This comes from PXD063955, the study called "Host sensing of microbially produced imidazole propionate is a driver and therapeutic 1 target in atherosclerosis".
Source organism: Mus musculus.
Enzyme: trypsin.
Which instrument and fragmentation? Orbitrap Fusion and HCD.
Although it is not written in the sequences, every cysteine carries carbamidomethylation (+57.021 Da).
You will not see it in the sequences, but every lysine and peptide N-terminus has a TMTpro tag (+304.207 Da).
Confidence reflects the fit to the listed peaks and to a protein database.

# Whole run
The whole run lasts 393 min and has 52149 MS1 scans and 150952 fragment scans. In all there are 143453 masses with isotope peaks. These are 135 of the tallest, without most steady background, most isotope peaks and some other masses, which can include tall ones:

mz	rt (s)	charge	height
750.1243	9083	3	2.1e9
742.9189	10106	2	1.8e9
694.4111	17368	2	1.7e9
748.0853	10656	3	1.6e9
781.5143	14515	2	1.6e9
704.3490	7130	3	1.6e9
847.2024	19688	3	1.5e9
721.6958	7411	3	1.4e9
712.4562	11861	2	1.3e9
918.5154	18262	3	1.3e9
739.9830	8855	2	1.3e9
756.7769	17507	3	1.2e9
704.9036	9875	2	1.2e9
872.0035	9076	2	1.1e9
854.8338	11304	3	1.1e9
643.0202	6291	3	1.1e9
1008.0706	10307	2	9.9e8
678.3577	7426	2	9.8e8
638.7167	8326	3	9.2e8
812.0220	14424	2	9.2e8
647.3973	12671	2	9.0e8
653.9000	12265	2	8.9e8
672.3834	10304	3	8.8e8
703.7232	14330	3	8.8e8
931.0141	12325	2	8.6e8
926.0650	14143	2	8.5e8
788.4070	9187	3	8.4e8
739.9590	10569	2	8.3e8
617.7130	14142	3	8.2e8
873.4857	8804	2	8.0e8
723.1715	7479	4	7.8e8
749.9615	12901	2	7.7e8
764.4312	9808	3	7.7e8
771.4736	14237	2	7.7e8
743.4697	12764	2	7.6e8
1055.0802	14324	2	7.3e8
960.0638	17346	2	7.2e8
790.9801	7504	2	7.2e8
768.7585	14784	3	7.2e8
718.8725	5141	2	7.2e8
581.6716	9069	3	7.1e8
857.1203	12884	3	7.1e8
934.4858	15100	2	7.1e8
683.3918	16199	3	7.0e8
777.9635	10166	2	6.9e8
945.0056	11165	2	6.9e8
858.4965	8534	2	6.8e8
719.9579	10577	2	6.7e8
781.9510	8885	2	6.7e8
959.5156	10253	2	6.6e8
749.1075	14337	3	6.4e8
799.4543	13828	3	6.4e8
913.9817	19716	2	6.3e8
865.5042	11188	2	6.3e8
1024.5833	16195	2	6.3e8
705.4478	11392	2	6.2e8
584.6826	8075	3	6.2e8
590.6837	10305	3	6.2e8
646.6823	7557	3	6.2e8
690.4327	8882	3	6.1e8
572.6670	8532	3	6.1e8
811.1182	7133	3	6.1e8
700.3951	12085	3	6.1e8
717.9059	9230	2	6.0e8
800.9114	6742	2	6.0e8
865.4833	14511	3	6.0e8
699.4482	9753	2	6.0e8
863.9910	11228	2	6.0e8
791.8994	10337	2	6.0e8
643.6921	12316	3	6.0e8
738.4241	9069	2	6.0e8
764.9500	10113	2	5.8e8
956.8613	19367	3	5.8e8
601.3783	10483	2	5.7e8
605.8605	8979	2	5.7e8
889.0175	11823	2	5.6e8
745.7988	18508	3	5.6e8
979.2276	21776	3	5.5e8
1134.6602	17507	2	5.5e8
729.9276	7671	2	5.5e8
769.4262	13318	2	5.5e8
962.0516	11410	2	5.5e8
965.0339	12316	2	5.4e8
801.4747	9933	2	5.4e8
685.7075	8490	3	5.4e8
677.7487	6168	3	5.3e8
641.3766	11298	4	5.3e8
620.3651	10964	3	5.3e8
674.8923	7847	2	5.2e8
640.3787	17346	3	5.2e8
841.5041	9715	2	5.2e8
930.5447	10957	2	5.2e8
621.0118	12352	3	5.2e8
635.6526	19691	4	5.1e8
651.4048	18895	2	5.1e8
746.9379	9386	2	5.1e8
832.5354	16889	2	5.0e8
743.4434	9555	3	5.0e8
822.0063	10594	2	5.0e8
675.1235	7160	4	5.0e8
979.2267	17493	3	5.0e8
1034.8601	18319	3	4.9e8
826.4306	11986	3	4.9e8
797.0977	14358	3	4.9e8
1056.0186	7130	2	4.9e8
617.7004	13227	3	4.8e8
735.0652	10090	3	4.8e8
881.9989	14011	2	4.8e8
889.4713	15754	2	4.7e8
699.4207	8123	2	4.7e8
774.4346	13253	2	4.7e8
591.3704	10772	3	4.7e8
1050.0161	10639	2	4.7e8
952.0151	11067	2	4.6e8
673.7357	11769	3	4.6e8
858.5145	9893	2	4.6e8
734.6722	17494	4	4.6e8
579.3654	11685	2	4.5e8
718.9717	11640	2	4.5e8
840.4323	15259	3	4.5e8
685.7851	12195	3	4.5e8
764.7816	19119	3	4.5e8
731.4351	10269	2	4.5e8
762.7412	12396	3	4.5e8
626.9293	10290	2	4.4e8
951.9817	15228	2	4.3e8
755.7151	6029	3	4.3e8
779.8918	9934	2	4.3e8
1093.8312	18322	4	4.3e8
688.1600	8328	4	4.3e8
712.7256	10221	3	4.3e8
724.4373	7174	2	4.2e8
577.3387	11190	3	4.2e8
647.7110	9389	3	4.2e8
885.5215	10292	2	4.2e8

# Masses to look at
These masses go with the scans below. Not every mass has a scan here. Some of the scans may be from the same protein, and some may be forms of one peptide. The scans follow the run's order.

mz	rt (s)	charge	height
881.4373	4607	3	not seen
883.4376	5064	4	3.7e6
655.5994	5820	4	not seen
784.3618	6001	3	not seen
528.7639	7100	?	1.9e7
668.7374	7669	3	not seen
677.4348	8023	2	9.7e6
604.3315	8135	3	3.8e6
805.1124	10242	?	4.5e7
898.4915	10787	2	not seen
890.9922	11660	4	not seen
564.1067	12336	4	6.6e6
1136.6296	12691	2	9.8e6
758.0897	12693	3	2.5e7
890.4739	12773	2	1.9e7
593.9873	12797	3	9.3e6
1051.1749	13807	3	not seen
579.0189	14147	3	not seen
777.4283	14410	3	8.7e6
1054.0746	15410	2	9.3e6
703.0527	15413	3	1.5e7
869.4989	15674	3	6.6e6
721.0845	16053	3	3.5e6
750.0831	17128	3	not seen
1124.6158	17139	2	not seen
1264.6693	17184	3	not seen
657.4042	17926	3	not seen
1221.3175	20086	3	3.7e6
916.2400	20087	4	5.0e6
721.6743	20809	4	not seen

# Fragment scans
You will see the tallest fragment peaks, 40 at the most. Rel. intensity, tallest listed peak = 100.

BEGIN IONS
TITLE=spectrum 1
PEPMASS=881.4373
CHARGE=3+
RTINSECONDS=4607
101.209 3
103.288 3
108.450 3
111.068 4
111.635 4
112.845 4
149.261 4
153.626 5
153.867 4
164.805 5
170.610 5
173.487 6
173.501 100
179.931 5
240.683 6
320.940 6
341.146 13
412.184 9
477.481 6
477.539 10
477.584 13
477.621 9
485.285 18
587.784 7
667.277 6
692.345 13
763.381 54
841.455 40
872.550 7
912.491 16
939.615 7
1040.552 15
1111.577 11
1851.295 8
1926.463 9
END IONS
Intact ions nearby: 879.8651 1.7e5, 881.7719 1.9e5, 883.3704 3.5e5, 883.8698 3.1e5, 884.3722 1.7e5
Annotation: 485.285 y5, 841.455 y9, 912.491 y10, 1040.552 y11, 692.345 b3, 763.381 b4, 341.146 internal PGGE, 412.184 internal PGGEA
Sequence: EEEAPGGEAAASQAQAPTSAPGGVR
Confidence: 90%
Lower-ranked matches: none close
Source protein: DNA polymerase epsilon subunit 4 (Pole4, Q9CQ36)

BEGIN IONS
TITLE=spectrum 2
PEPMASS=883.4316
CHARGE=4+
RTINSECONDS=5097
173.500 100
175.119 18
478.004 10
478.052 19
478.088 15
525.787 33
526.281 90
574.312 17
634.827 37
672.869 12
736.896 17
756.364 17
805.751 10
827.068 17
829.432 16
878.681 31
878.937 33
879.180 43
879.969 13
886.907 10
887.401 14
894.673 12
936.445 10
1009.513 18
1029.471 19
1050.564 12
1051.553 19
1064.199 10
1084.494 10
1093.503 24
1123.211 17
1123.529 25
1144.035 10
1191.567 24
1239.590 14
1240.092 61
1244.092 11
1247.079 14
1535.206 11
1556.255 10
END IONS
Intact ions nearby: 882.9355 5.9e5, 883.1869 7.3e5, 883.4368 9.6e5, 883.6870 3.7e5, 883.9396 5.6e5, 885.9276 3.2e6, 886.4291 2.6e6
Annotation: nothing assigned
Sequence: no peptide assigned

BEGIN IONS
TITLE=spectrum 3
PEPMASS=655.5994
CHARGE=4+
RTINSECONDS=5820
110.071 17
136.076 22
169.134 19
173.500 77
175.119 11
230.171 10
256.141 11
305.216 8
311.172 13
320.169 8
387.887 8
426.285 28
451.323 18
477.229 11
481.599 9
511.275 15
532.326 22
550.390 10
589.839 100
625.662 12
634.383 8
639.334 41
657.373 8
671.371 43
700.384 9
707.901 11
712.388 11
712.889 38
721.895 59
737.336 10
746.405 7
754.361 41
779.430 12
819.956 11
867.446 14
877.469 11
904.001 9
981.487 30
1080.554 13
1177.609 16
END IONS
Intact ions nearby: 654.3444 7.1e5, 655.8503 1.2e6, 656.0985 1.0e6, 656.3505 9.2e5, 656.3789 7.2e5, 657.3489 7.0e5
Annotation: 175.119 y1, 511.275 y4, 256.141 y4(2+), 639.334 y6, 320.169 y6(2+), 754.361 y7, 867.446 y8, 981.487 y9, 1080.554 y10, 1177.609 y11, 426.285 b2(2+), 532.326 b4(2+), 589.839 b5(2+), 671.371 b6(2+), 721.895 b7(2+), 819.956 b9(2+), 737.336 y7-NH3, 712.889 b7-H2O(2+), 311.172 internal PVN, 110.071 immonium H, 136.076 immonium Y, 305.216 cleaved tag
Sequence: KNPDDYTPVNIDGAHAQR
Confidence: 99%
Lower-ranked matches: none close
Source protein: Deubiquitinating protein VCPIP1 (Vcpip1, Q8CDG3)

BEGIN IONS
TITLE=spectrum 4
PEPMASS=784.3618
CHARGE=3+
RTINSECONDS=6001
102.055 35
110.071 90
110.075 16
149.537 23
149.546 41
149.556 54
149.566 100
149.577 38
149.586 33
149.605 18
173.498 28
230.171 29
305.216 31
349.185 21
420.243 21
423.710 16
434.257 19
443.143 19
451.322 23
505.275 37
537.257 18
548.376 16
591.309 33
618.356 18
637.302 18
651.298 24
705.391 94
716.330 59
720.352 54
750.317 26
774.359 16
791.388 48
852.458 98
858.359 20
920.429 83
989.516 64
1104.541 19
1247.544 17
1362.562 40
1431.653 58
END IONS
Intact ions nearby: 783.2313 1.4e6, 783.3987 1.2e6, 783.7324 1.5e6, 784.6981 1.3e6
Annotation: 349.185 y3, 505.275 y5, 618.356 y6, 705.391 y7, 852.458 y8, 989.516 y9, 1104.541 y10, 1431.653 y13, 716.330 y13(2+), 420.243 b1, 591.309 b3, 720.352 b4, 791.388 b5, 920.429 b6, 1247.544 b9, 1362.562 b10, 750.317 b11(2+), 774.359 b5-NH3, 858.359 b13-H2O(2+), 443.143 internal PDDD, 102.055 immonium E, 110.071 immonium H, 305.216 cleaved tag
Sequence: DGNEAEPDDDHFSIGVSSR
Confidence: 99%
Lower-ranked matches: none close
Source protein: RISC-loading complex subunit TARBP2 (Tarbp2, P97473)

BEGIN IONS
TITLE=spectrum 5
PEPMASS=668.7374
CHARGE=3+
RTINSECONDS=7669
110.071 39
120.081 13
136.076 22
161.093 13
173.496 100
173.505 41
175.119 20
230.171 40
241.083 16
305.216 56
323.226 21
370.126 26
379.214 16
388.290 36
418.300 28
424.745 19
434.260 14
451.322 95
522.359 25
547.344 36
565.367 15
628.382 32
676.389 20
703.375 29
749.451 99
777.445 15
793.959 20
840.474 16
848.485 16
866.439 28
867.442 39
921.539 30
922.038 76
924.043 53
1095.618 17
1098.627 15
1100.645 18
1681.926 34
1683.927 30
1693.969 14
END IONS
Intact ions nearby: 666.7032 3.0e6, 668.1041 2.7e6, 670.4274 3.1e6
Annotation: 451.322 y1, 565.367 y2, 749.451 y4, 793.959 y8(2+), 418.300 b1, 547.344 b2, 676.389 b3, 628.382 b5(2+), 777.445 b8(2+), 120.081 immonium F, 305.216 cleaved tag
Sequence: IEEFKPSNK
Confidence: 99%
Lower-ranked matches: none close
Source protein: Ubiquitin-like modifier-activating enzyme 6 (Uba6, Q8C7R4)

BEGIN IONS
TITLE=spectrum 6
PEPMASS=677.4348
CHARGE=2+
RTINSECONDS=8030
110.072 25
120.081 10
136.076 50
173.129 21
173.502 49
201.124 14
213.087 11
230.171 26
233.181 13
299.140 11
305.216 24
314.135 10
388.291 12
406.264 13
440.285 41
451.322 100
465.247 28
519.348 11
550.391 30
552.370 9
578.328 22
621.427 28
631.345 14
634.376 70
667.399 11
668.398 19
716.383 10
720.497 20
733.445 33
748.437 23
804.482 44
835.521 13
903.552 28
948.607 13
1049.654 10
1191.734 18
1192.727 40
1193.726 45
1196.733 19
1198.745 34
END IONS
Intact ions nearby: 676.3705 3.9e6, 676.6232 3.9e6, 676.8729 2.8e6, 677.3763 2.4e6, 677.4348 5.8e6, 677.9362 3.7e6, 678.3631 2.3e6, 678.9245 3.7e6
Annotation: 451.322 y1, 550.391 y2, 621.427 y3, 720.497 y4, 835.521 y5, 948.607 y6, 406.264 b1, 519.348 b2, 634.376 b3, 733.445 b4, 804.482 b5, 903.552 b6, 305.216 cleaved tag
Sequence: TLDVAVK
Confidence: 99%
Lower-ranked matches: none close
Source protein: Extended synaptotagmin-2 (Esyt2, Q3TZZ7)

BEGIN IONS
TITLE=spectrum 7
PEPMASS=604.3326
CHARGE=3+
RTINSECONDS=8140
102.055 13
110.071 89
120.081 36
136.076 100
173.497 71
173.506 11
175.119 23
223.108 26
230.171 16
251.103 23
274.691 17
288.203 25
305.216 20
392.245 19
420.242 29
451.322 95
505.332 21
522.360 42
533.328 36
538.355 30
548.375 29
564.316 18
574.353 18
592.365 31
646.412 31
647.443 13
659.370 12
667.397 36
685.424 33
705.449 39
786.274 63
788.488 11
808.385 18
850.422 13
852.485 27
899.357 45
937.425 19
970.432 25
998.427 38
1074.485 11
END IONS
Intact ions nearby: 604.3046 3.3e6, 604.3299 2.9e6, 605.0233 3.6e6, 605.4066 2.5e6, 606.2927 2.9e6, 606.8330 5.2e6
Annotation: 451.322 y1, 667.397 y3, 392.245 b1, 505.332 b2, 592.365 b3, 705.449 b4, 852.485 b5, 574.353 b3-H2O, 788.488 b5-CH4SO, 102.055 immonium E, 136.076 immonium Y, 305.216 cleaved tag
Sequence: SLSLM[Oxidation]YESEK
Confidence: 99%
Lower-ranked matches: none close
Source protein: Synaptosomal-associated protein 29 (Snap29, Q9ERB0)

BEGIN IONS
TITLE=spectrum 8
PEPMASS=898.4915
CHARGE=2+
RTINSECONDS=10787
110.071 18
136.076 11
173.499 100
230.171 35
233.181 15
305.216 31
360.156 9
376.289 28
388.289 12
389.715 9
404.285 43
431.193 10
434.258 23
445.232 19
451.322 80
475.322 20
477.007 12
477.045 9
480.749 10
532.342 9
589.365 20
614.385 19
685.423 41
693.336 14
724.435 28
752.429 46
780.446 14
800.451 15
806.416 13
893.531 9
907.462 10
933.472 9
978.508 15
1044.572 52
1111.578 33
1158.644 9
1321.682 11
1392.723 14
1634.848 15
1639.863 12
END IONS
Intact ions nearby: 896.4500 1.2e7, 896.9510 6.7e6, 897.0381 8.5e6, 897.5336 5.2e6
Annotation: 451.322 y1, 614.385 y2, 685.423 y3, 800.451 y4, 1044.572 y6, 1321.682 y9, 1392.723 y10, 404.285 b1, 475.322 b2, 532.342 b3, 589.365 b4, 752.429 b5, 1111.578 b8, 376.289 a1, 724.435 a5, 360.156 internal PFD, 431.193 internal PFDA, 136.076 immonium Y, 305.216 cleaved tag
Sequence: VAGGYPFDAYK
Confidence: 90%
Lower-ranked matches: none close
Source protein: Ubiquitin-like modifier-activating enzyme 6 (Uba6, Q8C7R4)

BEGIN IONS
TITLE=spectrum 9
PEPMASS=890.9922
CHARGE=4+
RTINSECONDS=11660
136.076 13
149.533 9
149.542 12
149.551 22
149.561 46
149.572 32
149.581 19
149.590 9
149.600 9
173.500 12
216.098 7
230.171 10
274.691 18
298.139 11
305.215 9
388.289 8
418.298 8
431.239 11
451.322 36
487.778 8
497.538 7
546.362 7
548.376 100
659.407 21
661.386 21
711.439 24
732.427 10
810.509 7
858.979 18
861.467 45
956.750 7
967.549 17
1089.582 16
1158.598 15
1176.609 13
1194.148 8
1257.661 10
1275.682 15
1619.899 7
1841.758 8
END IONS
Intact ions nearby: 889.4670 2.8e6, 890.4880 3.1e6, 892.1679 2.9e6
Annotation: 451.322 y1, 548.376 y2, 274.691 y2(2+), 711.439 y3, 810.509 y4, 418.298 b1, 546.362 b2, 661.386 b3, 732.427 b4, 861.467 b5, 1089.582 b7, 1176.609 b8, 1275.682 b9, 967.549 b12(2+), 1158.598 b8-H2O, 1257.661 b9-H2O, 1194.148 b17-H2O(2+), 216.098 internal NT, 659.407 internal PKE, 136.076 immonium Y, 305.215 cleaved tag
Sequence: LQDAELDSVPKEPSSTVNTEVYPK as its M+2 isotope
Confidence: 95%
Lower-ranked matches: none close
Source protein: Synaptosomal-associated protein 29 (Snap29, Q9ERB0)

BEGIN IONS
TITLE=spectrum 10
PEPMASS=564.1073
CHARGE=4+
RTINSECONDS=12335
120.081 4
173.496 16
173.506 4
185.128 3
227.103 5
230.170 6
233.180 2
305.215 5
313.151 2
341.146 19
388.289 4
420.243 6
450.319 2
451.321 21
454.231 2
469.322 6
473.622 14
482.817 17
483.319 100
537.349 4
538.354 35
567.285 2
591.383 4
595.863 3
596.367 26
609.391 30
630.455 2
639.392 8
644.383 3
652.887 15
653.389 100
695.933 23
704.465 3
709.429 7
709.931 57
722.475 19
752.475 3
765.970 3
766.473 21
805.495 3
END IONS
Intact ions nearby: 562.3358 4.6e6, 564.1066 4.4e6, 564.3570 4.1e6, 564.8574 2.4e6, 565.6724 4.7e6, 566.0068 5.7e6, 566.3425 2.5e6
Annotation: 451.321 y1, 538.354 y2, 609.391 y3, 722.475 y4, 420.243 b1, 483.319 b3(2+), 596.367 b5(2+), 653.389 b6(2+), 709.931 b7(2+), 766.473 b8(2+), 591.383 y3-H2O, 704.465 y4-H2O, 644.383 b6-H2O(2+), 185.128 internal LA, 227.103 internal PE, 341.146 internal PEN, 454.231 internal PENL, 305.215 cleaved tag
Sequence: DLKPENLLLASK
Confidence: 99%
Lower-ranked matches: none close
Source protein: Calcium/calmodulin-dependent protein kinase type II subunit delta (Camk2d, Q6PHZ2) (or a close relative)

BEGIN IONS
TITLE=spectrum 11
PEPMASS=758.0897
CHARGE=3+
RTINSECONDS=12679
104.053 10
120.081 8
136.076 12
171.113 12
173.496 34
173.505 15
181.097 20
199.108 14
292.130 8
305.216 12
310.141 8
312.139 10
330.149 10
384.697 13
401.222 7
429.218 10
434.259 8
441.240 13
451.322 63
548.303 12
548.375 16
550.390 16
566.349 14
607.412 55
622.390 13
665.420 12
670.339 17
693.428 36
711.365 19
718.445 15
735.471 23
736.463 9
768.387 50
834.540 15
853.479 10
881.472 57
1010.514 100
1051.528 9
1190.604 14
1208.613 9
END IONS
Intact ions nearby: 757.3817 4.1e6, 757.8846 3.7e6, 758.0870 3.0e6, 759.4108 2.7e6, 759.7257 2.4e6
Annotation: 451.322 y1, 550.390 y2, 607.412 y3, 735.471 y4, 834.540 y5, 434.259 b1, 548.303 b2, 711.365 b3, 768.387 b4, 881.472 b5, 1010.514 b6, 1208.613 b8, 718.445 y4-NH3, 1190.604 b8-H2O, 853.479 a5, 171.113 internal GI, 181.097 internal PT-H2O, 199.108 internal PT, 312.139 internal PTM-H2O, 330.149 internal PTM, 429.218 internal PTMV, 104.053 immonium M, 136.076 immonium Y, 305.216 cleaved tag
Sequence: ENYGIEPTMVVQGVK
Confidence: 99%
Lower-ranked matches: none close
Source protein: Ubiquitin-like modifier-activating enzyme 6 (Uba6, Q8C7R4)

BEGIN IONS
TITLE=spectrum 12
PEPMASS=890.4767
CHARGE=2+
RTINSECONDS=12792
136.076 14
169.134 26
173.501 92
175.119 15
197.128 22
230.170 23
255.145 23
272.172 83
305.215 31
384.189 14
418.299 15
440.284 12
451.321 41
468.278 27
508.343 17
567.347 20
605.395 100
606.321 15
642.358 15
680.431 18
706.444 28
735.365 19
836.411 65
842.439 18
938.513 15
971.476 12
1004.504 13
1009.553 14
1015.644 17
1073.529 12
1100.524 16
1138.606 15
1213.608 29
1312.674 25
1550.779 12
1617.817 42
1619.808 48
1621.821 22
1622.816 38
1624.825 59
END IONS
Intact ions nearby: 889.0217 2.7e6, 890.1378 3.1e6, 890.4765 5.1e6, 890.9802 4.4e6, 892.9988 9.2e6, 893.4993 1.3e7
Annotation: 175.119 y1, 272.172 y2, 642.358 y5, 842.439 y7, 971.476 y8, 1100.524 y9, 1213.608 y10, 1312.674 y11, 468.278 b1, 567.347 b2, 680.431 b3, 938.513 b5, 1009.553 b6, 1138.606 b7, 255.145 y2-NH3, 384.189 y3-NH3, 440.284 a1, 136.076 immonium Y, 305.215 cleaved tag
Sequence: YVLEEAEQLEPR
Confidence: 99%
Lower-ranked matches: none close
Source protein: Pre-mRNA-splicing factor 38A (Prpf38a, Q4FK66)

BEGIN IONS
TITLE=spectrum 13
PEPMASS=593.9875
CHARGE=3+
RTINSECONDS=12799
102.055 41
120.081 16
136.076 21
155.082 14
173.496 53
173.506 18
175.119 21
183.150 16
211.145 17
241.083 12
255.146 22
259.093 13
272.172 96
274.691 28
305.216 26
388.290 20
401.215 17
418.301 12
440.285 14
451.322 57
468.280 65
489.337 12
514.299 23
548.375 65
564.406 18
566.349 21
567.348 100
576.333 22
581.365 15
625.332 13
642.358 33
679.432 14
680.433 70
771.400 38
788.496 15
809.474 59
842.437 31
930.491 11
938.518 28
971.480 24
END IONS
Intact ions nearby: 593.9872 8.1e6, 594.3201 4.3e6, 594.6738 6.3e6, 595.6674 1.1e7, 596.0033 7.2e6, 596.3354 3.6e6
Same neutral mass as scan 12, in a different charge state and at about the same time. Recurring here: that scan's b2, b3, b5, y1, y2, y5, y7 and y8.
Annotation: 175.119 y1, 272.172 y2, 401.215 y3, 514.299 y4, 642.358 y5, 771.400 y6, 842.437 y7, 971.480 y8, 468.280 b1, 567.348 b2, 680.433 b3, 809.474 b4, 938.518 b5, 255.146 y2-NH3, 625.332 y5-NH3, 440.285 a1, 241.083 internal EE-H2O, 259.093 internal EE, 102.055 immonium E, 136.076 immonium Y, 305.216 cleaved tag
Sequence: YVLEEAEQLEPR
Confidence: 99%
Lower-ranked matches: none close
Source protein: Pre-mRNA-splicing factor 38A (Prpf38a, Q4FK66)

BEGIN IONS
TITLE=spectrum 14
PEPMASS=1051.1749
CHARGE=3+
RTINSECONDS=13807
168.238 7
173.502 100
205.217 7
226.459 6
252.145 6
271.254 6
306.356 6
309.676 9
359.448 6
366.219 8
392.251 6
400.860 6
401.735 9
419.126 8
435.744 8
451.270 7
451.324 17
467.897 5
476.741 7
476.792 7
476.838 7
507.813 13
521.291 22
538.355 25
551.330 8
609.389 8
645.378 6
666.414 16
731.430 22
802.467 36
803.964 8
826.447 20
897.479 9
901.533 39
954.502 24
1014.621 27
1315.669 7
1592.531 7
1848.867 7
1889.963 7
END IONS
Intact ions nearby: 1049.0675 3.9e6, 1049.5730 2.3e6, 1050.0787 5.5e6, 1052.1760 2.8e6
Annotation: 451.324 y1, 538.355 y2, 609.389 y3, 666.414 y4, 826.447 y5, 897.479 y6, 954.502 y7, 392.251 b1, 521.291 b2, 731.430 b4, 802.467 b5, 901.533 b6, 1014.621 b7, 419.126 internal CEE
Sequence: SEPLAVLSCEEASCSSWGACGASK
Confidence: 99%
Lower-ranked matches: none close
Source protein: Ubiquitin-like modifier-activating enzyme 6 (Uba6, Q8C7R4)

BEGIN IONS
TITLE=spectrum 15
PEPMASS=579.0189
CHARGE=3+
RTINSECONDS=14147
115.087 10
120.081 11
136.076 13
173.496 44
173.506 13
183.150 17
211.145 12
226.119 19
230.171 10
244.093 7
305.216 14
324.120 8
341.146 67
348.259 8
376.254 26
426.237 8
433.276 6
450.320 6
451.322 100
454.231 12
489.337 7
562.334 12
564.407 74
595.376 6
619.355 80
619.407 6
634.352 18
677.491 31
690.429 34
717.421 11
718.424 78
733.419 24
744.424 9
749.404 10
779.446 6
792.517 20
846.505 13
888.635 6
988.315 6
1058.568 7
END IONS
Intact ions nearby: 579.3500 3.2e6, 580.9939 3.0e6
Annotation: 451.322 y1, 564.407 y2, 677.491 y3, 792.517 y4, 376.254 b1, 562.334 b2, 619.355 b3, 718.424 b4, 1058.568 b7, 348.259 a1, 690.429 a4, 226.119 internal PQ, 244.093 internal QD, 341.146 internal PQD, 454.231 internal PQDL, 305.216 cleaved tag
Sequence: AWGVPQDLIK
Confidence: 99%
Lower-ranked matches: none close
Source protein: Deubiquitinating protein VCPIP1 (Vcpip1, Q8CDG3)

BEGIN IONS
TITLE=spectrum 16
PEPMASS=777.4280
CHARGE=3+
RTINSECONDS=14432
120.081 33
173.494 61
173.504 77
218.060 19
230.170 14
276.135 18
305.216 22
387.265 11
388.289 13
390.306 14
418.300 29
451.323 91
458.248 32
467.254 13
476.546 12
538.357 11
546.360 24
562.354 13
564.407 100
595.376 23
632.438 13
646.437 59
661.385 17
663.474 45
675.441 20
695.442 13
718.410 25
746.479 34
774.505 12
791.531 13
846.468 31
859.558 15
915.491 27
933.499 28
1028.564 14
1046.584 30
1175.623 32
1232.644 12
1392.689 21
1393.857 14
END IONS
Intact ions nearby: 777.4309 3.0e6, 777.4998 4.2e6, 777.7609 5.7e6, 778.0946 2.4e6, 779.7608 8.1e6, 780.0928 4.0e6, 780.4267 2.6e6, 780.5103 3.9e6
Annotation: 451.323 y1, 564.407 y2, 663.474 y3, 791.531 y4, 418.300 b1, 546.360 b2, 661.385 b3, 718.410 b4, 846.468 b5, 933.499 b6, 1046.584 b7, 1175.623 b8, 1232.644 b9, 1392.689 b10, 774.505 y4-NH3, 915.491 b6-H2O, 1028.564 b7-H2O, 390.306 a1, 218.060 internal GC, 276.135 internal FQ, 120.081 immonium F, 305.216 cleaved tag
Sequence: IQN[Deamidated]GQSLEGCFQVIK
Confidence: 99%
Lower-ranked matches: none close
Source protein: Ubiquitin-like modifier-activating enzyme 6 (Uba6, Q8C7R4)

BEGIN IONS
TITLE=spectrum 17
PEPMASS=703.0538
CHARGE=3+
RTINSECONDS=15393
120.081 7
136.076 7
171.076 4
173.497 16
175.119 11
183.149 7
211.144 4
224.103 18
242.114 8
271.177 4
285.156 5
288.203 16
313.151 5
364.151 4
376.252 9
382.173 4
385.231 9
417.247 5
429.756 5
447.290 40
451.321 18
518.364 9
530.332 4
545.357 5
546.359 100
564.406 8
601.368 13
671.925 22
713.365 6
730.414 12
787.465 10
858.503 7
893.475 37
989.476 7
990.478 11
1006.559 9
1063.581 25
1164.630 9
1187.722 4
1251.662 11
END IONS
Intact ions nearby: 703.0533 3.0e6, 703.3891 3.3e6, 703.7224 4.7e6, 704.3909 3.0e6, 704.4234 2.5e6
Annotation: 451.321 y1, 564.406 y2, 713.365 b3, 989.476 b5, 120.081 immonium F
Sequence: TFCFEPLESQIK
Confidence: 90%
Lower-ranked matches: none close
Source protein: Ubiquitin-like modifier-activating enzyme 6 (Uba6, Q8C7R4)
Further peaks fit a co-eluting peptide: AAVPSGASTGIYEALELR [z=3] - 175.119 y1, 288.203 y2, 417.247 y3, 447.290 b2, 530.332 y4, 546.359 b3, 601.368 y5, 730.414 y6, 787.465 b6, 858.503 b7, 893.475 y7, 1006.559 y8, 1063.581 y9, 1164.630 y10, 1251.662 y11

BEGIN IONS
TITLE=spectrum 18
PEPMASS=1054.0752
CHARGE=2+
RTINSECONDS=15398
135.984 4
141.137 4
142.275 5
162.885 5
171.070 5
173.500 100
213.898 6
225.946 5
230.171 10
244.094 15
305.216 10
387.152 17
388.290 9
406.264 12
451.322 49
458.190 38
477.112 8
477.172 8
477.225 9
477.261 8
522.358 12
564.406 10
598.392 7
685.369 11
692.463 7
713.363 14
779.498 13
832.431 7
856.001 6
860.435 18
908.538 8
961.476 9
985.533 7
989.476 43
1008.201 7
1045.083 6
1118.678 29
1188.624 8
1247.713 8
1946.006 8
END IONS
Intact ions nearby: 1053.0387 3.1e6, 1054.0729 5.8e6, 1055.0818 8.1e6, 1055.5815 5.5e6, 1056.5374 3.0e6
The same neutral mass as scan 17, at another charge and at about the same time. Recurring here: scan 17's b3, b5, y1 and y2.
Annotation: 451.322 y1, 564.406 y2, 692.463 y3, 779.498 y4, 908.538 y5, 1118.678 y7, 1247.713 y8, 406.264 b1, 713.363 b3, 860.435 b4, 989.476 b5, 685.369 a3, 961.476 a5, 305.216 cleaved tag
Sequence: TFCFEPLESQIK
Confidence: 99%
Lower-ranked matches: none close
Source protein: Ubiquitin-like modifier-activating enzyme 6 (Uba6, Q8C7R4)

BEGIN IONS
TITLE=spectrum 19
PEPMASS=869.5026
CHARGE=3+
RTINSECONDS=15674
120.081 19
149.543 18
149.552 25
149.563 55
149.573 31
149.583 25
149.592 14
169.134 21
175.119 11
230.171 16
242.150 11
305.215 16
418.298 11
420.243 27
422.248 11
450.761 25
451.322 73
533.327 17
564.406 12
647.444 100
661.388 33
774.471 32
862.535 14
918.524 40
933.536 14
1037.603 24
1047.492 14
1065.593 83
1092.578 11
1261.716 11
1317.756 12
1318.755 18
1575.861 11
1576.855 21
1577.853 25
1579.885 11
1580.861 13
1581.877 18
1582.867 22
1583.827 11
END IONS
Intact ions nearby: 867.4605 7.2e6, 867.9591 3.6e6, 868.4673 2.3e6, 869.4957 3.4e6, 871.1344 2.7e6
Annotation: 451.322 y1, 647.444 y3, 862.535 y5, 420.243 b1, 533.327 b2, 661.388 b3, 774.471 b4, 918.524 b6, 1065.593 b7, 1261.716 b9, 1037.603 a7, 242.150 internal LQ, 120.081 immonium F, 305.215 cleaved tag
Sequence: DLQLSGFPVAGNLQSQPVK
Confidence: 99%
Lower-ranked matches: none close
Source protein: Vasculin (Gpbp1, Q6NXH3)

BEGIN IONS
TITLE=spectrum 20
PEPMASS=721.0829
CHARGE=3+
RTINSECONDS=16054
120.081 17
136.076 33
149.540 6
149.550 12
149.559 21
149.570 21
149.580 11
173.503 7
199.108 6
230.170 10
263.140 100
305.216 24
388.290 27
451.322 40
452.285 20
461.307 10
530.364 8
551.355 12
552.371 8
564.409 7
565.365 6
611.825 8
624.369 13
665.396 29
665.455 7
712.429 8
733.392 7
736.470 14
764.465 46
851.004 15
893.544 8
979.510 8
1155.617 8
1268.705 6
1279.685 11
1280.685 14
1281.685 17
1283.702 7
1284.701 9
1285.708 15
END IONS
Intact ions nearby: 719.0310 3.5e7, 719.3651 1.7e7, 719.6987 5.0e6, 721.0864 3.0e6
Annotation: 263.140 y2, 893.544 y5, 452.285 b1, 551.355 b2, 665.396 b4, 764.465 b5, 1155.617 b9, 1268.705 b10, 851.004 b11(2+), 736.470 a5, 199.108 internal PT, 530.364 internal KP, 120.081 immonium F, 136.076 immonium Y, 305.216 cleaved tag
Sequence: FVGGVYGGNIKPTPF
Confidence: 99%
Lower-ranked matches: none close
Source protein: Pre-mRNA-splicing factor 38A (Prpf38a, Q4FK66)

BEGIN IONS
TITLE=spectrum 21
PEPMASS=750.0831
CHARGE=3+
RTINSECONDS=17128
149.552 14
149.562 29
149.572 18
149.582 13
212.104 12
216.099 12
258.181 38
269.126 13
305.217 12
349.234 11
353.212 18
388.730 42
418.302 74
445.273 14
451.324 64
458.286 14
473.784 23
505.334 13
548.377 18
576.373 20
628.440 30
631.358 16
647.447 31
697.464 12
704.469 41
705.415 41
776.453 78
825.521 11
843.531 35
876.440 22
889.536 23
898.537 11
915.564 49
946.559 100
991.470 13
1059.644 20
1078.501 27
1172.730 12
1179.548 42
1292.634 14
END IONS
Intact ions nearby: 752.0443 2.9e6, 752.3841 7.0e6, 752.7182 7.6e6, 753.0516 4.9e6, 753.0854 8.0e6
Annotation: 631.358 y5, 876.440 y7, 991.470 y8, 1078.501 y9, 1179.548 y10, 1292.634 y11, 418.302 b1, 628.440 b3, 843.531 b5, 697.464 b4-H2O, 825.521 b5-H2O, 305.217 cleaved tag
Sequence: IPLSQLLTSDNMTINQR
Confidence: 99%
Lower-ranked matches: none close
Source protein: Extended synaptotagmin-2 (Esyt2, Q3TZZ7)
Further peaks fit a co-eluting peptide: TVAEALGILCPNGPVK [z=3] - 451.324 y1, 505.334 b2, 576.373 b3, 647.447 y3, 704.469 y4, 705.415 b4, 776.453 b5, 889.536 b6, 915.564 y6, 946.559 b7, 1059.644 b8, 1172.730 b9

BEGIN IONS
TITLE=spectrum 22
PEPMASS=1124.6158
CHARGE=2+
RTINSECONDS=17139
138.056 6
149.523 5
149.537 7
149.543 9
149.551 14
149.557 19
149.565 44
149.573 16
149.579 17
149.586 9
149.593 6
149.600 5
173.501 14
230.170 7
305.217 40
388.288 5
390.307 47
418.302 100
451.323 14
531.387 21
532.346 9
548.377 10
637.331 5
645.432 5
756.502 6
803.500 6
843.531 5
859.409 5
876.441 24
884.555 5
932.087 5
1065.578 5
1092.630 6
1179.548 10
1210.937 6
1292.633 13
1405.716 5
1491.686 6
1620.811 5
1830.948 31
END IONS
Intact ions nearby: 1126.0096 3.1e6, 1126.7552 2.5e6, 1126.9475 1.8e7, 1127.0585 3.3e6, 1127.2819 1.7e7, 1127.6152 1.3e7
The same neutral mass as scan 21, in a different charge state and at about the same time. Recurring here: scan 21's b1, b5, y7, y10 and y11.
Annotation: 876.441 y7, 1179.548 y10, 1292.633 y11, 1405.716 y12, 1620.811 y14, 1830.948 y16, 418.302 b1, 843.531 b5, 859.409 y7-NH3, 390.307 a1, 305.217 cleaved tag
Sequence: IPLSQLLTSDNMTINQR
Confidence: 90%
Lower-ranked matches: none close
Source protein: Extended synaptotagmin-2 (Esyt2, Q3TZZ7)

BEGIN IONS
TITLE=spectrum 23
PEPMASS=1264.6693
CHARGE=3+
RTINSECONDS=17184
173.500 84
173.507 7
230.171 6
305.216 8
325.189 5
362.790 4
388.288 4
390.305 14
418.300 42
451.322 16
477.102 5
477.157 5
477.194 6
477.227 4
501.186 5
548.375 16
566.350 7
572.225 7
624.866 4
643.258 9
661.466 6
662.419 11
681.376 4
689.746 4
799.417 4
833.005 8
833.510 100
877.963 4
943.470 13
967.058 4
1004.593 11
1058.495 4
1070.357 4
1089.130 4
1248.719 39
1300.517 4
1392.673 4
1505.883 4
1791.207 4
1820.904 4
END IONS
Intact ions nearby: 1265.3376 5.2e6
Annotation: nothing assigned
Sequence: none found

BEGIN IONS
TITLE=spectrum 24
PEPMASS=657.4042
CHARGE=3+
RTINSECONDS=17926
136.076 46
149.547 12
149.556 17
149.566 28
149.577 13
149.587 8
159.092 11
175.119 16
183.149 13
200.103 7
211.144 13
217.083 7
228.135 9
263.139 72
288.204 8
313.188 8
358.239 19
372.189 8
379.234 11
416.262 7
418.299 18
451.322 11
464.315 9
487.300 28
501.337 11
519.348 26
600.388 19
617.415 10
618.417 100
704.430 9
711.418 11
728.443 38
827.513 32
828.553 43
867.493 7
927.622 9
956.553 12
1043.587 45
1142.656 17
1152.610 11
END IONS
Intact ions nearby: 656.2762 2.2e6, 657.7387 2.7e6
Annotation: 175.119 y1, 288.204 y2, 416.262 y3, 487.300 y4, 600.388 y5, 728.443 y6, 827.513 y7, 956.553 y8, 1043.587 y9, 1142.656 y10, 418.299 b1, 519.348 b2, 618.417 b3, 828.553 b5, 927.622 b6, 711.418 y6-NH3, 501.337 b2-H2O, 183.149 internal PL-CO, 200.103 internal AQ, 211.144 internal PL, 217.083 internal SE, 228.135 internal VQ, 313.188 internal QIA
Sequence: ITVPLVSEVQIAQLR
Confidence: 99%
Lower-ranked matches: none close
Source protein: Extended synaptotagmin-2 (Esyt2, Q3TZZ7)

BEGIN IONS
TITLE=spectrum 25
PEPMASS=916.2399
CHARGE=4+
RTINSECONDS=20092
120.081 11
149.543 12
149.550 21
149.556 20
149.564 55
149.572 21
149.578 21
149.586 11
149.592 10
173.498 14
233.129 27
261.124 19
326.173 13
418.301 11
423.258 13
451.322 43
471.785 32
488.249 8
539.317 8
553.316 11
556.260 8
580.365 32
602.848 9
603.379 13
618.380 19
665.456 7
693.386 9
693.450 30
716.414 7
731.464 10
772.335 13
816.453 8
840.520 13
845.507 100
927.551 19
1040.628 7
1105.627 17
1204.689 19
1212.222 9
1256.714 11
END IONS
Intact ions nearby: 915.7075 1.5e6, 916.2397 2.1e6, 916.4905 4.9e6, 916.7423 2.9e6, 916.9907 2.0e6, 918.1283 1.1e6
Annotation: 451.322 y1, 580.365 y2, 693.450 y3, 840.520 y4, 927.551 y5, 1040.628 y6, 1256.714 y8, 418.301 b1, 618.380 b3, 731.464 b4, 845.507 b5, 1105.627 b7, 1204.689 b8, 233.129 internal PY-CO, 261.124 internal PY, 326.173 internal PLD, 488.249 internal LNPY, 556.260 internal PLDET, 120.081 immonium F
Sequence: IAELNPYVQVSSSSAPLDETTDLSFLEK
Confidence: 90%
Lower-ranked matches: none close
Source protein: Ubiquitin-like modifier-activating enzyme 6 (Uba6, Q8C7R4)

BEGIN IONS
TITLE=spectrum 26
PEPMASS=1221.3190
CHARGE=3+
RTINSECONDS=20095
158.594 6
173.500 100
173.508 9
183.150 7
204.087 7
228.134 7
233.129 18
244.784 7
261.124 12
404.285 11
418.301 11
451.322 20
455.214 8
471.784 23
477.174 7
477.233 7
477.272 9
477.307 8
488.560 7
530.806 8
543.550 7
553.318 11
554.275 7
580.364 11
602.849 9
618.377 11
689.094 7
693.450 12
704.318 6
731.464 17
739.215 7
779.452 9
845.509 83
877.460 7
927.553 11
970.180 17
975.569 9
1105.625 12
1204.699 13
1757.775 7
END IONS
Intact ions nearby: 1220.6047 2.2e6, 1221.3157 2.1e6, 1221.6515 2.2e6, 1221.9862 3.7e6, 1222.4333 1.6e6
Same neutral mass as scan 25, at another charge and at about the same time. Shared peaks include that scan's b4, b5, b7, b8, y1, y2, y3 and y5.
Annotation: 451.322 y1, 580.364 y2, 693.450 y3, 927.553 y5, 418.301 b1, 618.377 b3, 731.464 b4, 845.509 b5, 1105.625 b7, 1204.699 b8, 455.214 internal PLDE, 477.233 internal SFLE
Sequence: IAELNPYVQVSSSSAPLDETTDLSFLEK
Confidence: 90%
Lower-ranked matches: none close
Source protein: Ubiquitin-like modifier-activating enzyme 6 (Uba6, Q8C7R4)

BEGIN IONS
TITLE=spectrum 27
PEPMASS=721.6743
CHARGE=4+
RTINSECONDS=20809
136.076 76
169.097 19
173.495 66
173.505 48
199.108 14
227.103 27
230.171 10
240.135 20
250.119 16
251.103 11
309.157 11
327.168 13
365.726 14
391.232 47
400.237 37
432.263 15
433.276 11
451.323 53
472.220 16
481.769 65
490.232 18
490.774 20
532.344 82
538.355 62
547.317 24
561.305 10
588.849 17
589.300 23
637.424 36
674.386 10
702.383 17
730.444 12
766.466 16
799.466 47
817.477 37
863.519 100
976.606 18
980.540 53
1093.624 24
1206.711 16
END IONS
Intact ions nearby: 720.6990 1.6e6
Annotation: 451.323 y1, 538.355 y2, 637.424 y3, 766.466 y4, 863.519 y5, 432.263 y5(2+), 976.606 y6, 433.276 b2, 532.344 b3, 730.444 b5, 817.477 b6, 980.540 b7, 1093.624 b8, 1206.711 b9, 799.466 b6-H2O, 169.097 internal PA, 199.108 internal PT, 227.103 internal PE, 240.135 internal PAA, 251.103 internal SY, 327.168 internal PAAS, 490.232 internal PAASY, 589.300 internal PAASYV, 136.076 immonium Y
Sequence: AGVPTSYLLIPAASYVLPEVSK
Confidence: 99%
Lower-ranked matches: none close
Source protein: Translation initiation factor eIF2B subunit delta (Eif2b4, Q61749)

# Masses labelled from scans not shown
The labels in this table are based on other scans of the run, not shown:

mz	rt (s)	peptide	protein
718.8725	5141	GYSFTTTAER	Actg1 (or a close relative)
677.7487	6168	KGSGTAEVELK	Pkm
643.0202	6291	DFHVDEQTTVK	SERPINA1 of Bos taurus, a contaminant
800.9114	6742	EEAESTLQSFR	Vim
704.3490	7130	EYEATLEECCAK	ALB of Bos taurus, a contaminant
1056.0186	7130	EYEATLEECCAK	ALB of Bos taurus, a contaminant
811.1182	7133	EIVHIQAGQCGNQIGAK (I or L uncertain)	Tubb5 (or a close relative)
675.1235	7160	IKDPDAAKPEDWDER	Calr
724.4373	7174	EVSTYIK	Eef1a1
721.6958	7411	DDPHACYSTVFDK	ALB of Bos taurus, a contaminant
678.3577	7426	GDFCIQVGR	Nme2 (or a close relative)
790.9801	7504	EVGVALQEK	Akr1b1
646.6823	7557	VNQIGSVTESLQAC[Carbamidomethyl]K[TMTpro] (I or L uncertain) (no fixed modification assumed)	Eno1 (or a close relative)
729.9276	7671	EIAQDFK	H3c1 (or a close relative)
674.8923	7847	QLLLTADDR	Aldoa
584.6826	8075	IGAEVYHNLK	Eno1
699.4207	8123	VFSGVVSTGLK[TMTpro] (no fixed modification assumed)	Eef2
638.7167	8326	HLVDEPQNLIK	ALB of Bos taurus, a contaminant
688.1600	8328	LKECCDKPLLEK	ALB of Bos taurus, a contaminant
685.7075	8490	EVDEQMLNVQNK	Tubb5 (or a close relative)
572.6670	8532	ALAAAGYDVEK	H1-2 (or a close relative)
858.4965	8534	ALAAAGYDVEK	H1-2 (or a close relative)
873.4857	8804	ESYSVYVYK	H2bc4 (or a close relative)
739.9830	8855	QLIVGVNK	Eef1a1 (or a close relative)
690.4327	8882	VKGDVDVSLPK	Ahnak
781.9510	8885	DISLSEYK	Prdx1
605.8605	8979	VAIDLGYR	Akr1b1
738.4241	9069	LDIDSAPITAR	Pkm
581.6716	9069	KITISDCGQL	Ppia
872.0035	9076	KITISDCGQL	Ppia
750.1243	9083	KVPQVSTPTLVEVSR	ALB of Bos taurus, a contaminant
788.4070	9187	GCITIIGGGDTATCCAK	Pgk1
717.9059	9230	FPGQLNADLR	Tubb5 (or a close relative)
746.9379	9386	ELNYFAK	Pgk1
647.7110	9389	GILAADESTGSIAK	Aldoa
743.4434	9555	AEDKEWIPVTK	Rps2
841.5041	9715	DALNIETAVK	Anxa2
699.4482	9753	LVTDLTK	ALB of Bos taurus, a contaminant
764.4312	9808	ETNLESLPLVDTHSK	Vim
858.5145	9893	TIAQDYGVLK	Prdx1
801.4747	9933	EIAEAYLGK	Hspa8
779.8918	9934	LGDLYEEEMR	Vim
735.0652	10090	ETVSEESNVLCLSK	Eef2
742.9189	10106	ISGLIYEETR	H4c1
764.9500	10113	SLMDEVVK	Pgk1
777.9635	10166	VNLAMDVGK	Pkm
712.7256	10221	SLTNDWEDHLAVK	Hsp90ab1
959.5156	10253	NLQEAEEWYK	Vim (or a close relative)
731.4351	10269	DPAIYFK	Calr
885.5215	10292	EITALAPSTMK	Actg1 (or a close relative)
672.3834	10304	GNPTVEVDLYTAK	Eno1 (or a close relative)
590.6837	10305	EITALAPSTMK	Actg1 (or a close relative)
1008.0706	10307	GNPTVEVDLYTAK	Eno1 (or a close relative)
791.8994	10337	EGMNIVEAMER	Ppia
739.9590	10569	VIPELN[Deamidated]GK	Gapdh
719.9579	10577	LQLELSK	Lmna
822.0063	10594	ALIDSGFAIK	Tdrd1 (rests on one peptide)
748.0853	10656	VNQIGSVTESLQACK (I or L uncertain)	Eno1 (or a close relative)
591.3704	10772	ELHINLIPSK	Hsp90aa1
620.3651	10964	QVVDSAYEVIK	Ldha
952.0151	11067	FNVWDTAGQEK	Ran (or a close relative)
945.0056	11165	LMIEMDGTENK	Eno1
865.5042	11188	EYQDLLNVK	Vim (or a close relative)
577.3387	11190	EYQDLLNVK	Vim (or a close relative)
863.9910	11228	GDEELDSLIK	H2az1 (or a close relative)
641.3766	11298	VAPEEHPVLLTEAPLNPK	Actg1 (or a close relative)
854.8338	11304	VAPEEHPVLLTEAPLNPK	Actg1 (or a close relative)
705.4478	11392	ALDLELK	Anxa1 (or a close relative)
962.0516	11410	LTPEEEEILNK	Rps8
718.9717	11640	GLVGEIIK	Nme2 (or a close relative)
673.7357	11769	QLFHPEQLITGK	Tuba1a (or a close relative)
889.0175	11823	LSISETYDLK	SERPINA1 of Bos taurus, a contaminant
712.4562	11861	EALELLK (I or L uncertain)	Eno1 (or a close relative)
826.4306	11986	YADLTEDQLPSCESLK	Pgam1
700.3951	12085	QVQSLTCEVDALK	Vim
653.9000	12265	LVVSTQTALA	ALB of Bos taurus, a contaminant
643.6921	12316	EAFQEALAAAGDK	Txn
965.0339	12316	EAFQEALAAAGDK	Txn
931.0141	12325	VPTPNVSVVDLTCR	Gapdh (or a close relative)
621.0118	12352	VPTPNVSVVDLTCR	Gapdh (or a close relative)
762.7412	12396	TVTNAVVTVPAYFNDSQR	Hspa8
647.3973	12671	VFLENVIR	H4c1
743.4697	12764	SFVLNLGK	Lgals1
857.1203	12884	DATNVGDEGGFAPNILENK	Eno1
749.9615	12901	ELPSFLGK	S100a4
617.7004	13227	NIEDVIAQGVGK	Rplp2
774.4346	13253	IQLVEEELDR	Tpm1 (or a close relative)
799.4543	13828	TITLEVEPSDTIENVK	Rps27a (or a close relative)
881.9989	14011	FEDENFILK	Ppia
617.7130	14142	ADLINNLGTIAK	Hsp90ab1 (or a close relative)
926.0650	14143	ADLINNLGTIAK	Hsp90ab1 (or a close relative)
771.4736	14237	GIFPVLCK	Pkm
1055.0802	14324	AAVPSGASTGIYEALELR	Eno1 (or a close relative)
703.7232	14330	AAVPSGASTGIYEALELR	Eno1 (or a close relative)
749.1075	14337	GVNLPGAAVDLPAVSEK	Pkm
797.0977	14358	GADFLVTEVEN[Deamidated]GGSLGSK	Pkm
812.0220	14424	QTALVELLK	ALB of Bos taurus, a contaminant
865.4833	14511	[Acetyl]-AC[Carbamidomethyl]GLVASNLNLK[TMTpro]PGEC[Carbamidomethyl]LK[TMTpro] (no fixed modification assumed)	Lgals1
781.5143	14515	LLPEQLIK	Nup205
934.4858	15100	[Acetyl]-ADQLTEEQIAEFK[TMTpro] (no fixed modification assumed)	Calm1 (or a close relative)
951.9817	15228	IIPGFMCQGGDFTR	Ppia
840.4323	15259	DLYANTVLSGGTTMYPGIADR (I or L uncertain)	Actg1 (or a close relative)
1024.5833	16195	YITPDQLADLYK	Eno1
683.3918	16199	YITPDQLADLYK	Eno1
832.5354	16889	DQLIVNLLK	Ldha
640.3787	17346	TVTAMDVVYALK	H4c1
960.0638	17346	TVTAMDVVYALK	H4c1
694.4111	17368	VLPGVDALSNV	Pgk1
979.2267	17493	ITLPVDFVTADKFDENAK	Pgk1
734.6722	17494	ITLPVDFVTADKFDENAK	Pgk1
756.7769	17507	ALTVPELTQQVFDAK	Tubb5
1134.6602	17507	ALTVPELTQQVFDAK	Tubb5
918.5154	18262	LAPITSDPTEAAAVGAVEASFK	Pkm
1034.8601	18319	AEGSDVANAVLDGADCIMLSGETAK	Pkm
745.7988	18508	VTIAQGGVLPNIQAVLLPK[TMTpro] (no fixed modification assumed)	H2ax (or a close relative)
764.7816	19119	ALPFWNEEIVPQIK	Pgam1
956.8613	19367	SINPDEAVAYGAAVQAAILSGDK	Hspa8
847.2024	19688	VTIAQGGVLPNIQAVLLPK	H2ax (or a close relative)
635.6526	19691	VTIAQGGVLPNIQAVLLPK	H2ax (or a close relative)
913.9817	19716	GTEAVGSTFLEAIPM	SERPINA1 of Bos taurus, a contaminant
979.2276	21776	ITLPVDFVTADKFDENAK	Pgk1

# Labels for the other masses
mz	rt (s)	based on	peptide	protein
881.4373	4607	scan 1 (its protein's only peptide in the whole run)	EEEAPGGEAAASQAQAPTSAPGGVR	Pole4 (rests on one peptide)
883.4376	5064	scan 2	unlabelled	-
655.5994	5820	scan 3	KNPDDYTPVNIDGAHAQR	Vcpip1
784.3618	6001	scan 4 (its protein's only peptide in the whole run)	DGNEAEPDDDHFSIGVSSR	Tarbp2 (rests on one peptide)
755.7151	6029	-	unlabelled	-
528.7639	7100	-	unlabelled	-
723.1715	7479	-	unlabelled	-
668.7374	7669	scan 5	IEEFKPSNK	Uba6
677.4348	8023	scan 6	TLDVAVK	Esyt2
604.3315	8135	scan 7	SLSLM[Oxidation]YESEK	Snap29
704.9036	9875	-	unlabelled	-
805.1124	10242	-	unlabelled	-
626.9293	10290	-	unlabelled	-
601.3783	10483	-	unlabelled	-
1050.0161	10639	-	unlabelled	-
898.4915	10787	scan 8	VAGGYPFDAYK	Uba6
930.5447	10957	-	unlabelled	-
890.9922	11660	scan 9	LQDAELDSVPKEPSSTVNTEVYPK as its M+2 isotope	Snap29
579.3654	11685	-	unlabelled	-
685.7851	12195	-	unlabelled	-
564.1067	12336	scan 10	DLKPENLLLASK	Camk2d (or a close relative)
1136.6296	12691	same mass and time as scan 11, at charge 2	ENYGIEPTMVVQGVK	Uba6
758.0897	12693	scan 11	ENYGIEPTMVVQGVK	Uba6
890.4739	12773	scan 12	YVLEEAEQLEPR	Prpf38a
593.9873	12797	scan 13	YVLEEAEQLEPR	Prpf38a
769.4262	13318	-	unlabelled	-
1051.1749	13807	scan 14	SEPLAVLSCEEASCSSWGACGASK	Uba6
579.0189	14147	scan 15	AWGVPQDLIK	Vcpip1
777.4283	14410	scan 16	IQN[Deamidated]GQSLEGCFQVIK	Uba6
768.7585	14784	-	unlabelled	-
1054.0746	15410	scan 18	TFCFEPLESQIK	Uba6
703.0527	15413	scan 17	TFCFEPLESQIK	Uba6
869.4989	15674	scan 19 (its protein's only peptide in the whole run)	DLQLSGFPVAGNLQSQPVK	Gpbp1 (rests on one peptide)
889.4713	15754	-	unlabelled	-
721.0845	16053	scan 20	FVGGVYGGNIKPTPF	Prpf38a
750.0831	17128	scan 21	IPLSQLLTSDNMTINQR	Esyt2
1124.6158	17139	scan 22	IPLSQLLTSDNMTINQR	Esyt2
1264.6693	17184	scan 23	unlabelled	-
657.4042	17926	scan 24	ITVPLVSEVQIAQLR	Esyt2
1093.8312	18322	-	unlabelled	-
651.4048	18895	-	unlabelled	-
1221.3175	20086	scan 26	IAELNPYVQVSSSSAPLDETTDLSFLEK	Uba6
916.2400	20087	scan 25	IAELNPYVQVSSSSAPLDETTDLSFLEK	Uba6
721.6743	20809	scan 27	AGVPTSYLLIPAASYVLPEVSK	Eif2b4

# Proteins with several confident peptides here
- Scans 3 and 15: 2 peptides of Deubiquitinating protein VCPIP1 (Vcpip1, Q8CDG3). These scans cover residues 376-385 and 657-674 of its 1220 residues.
- Scans 5, 8, 11, 14, 16, 17, 18, 25 and 26: 7 peptides of Ubiquitin-like modifier-activating enzyme 6 (Uba6, Q8C7R4). These scans cover residues 4-27, 126-153, 296-307, 673-687, 792-800, 912-922 and 977-991 of its 1053 residues.
- Scans 6, 21, 22 and 24: 3 peptides of Extended synaptotagmin-2 (Esyt2, Q3TZZ7). These scans cover residues 289-303, 542-558 and 793-799 of its 845 residues.
- Scans 7 and 9: 2 peptides of Synaptosomal-associated protein 29 (Snap29, Q9ERB0). These scans cover residues 63-72 and 170-193 of its 260 residues.
- Scans 12, 13 and 20: 2 peptides of Pre-mRNA-splicing factor 38A (Prpf38a, Q4FK66). These scans cover residues 56-70 and 169-180 of its 312 residues.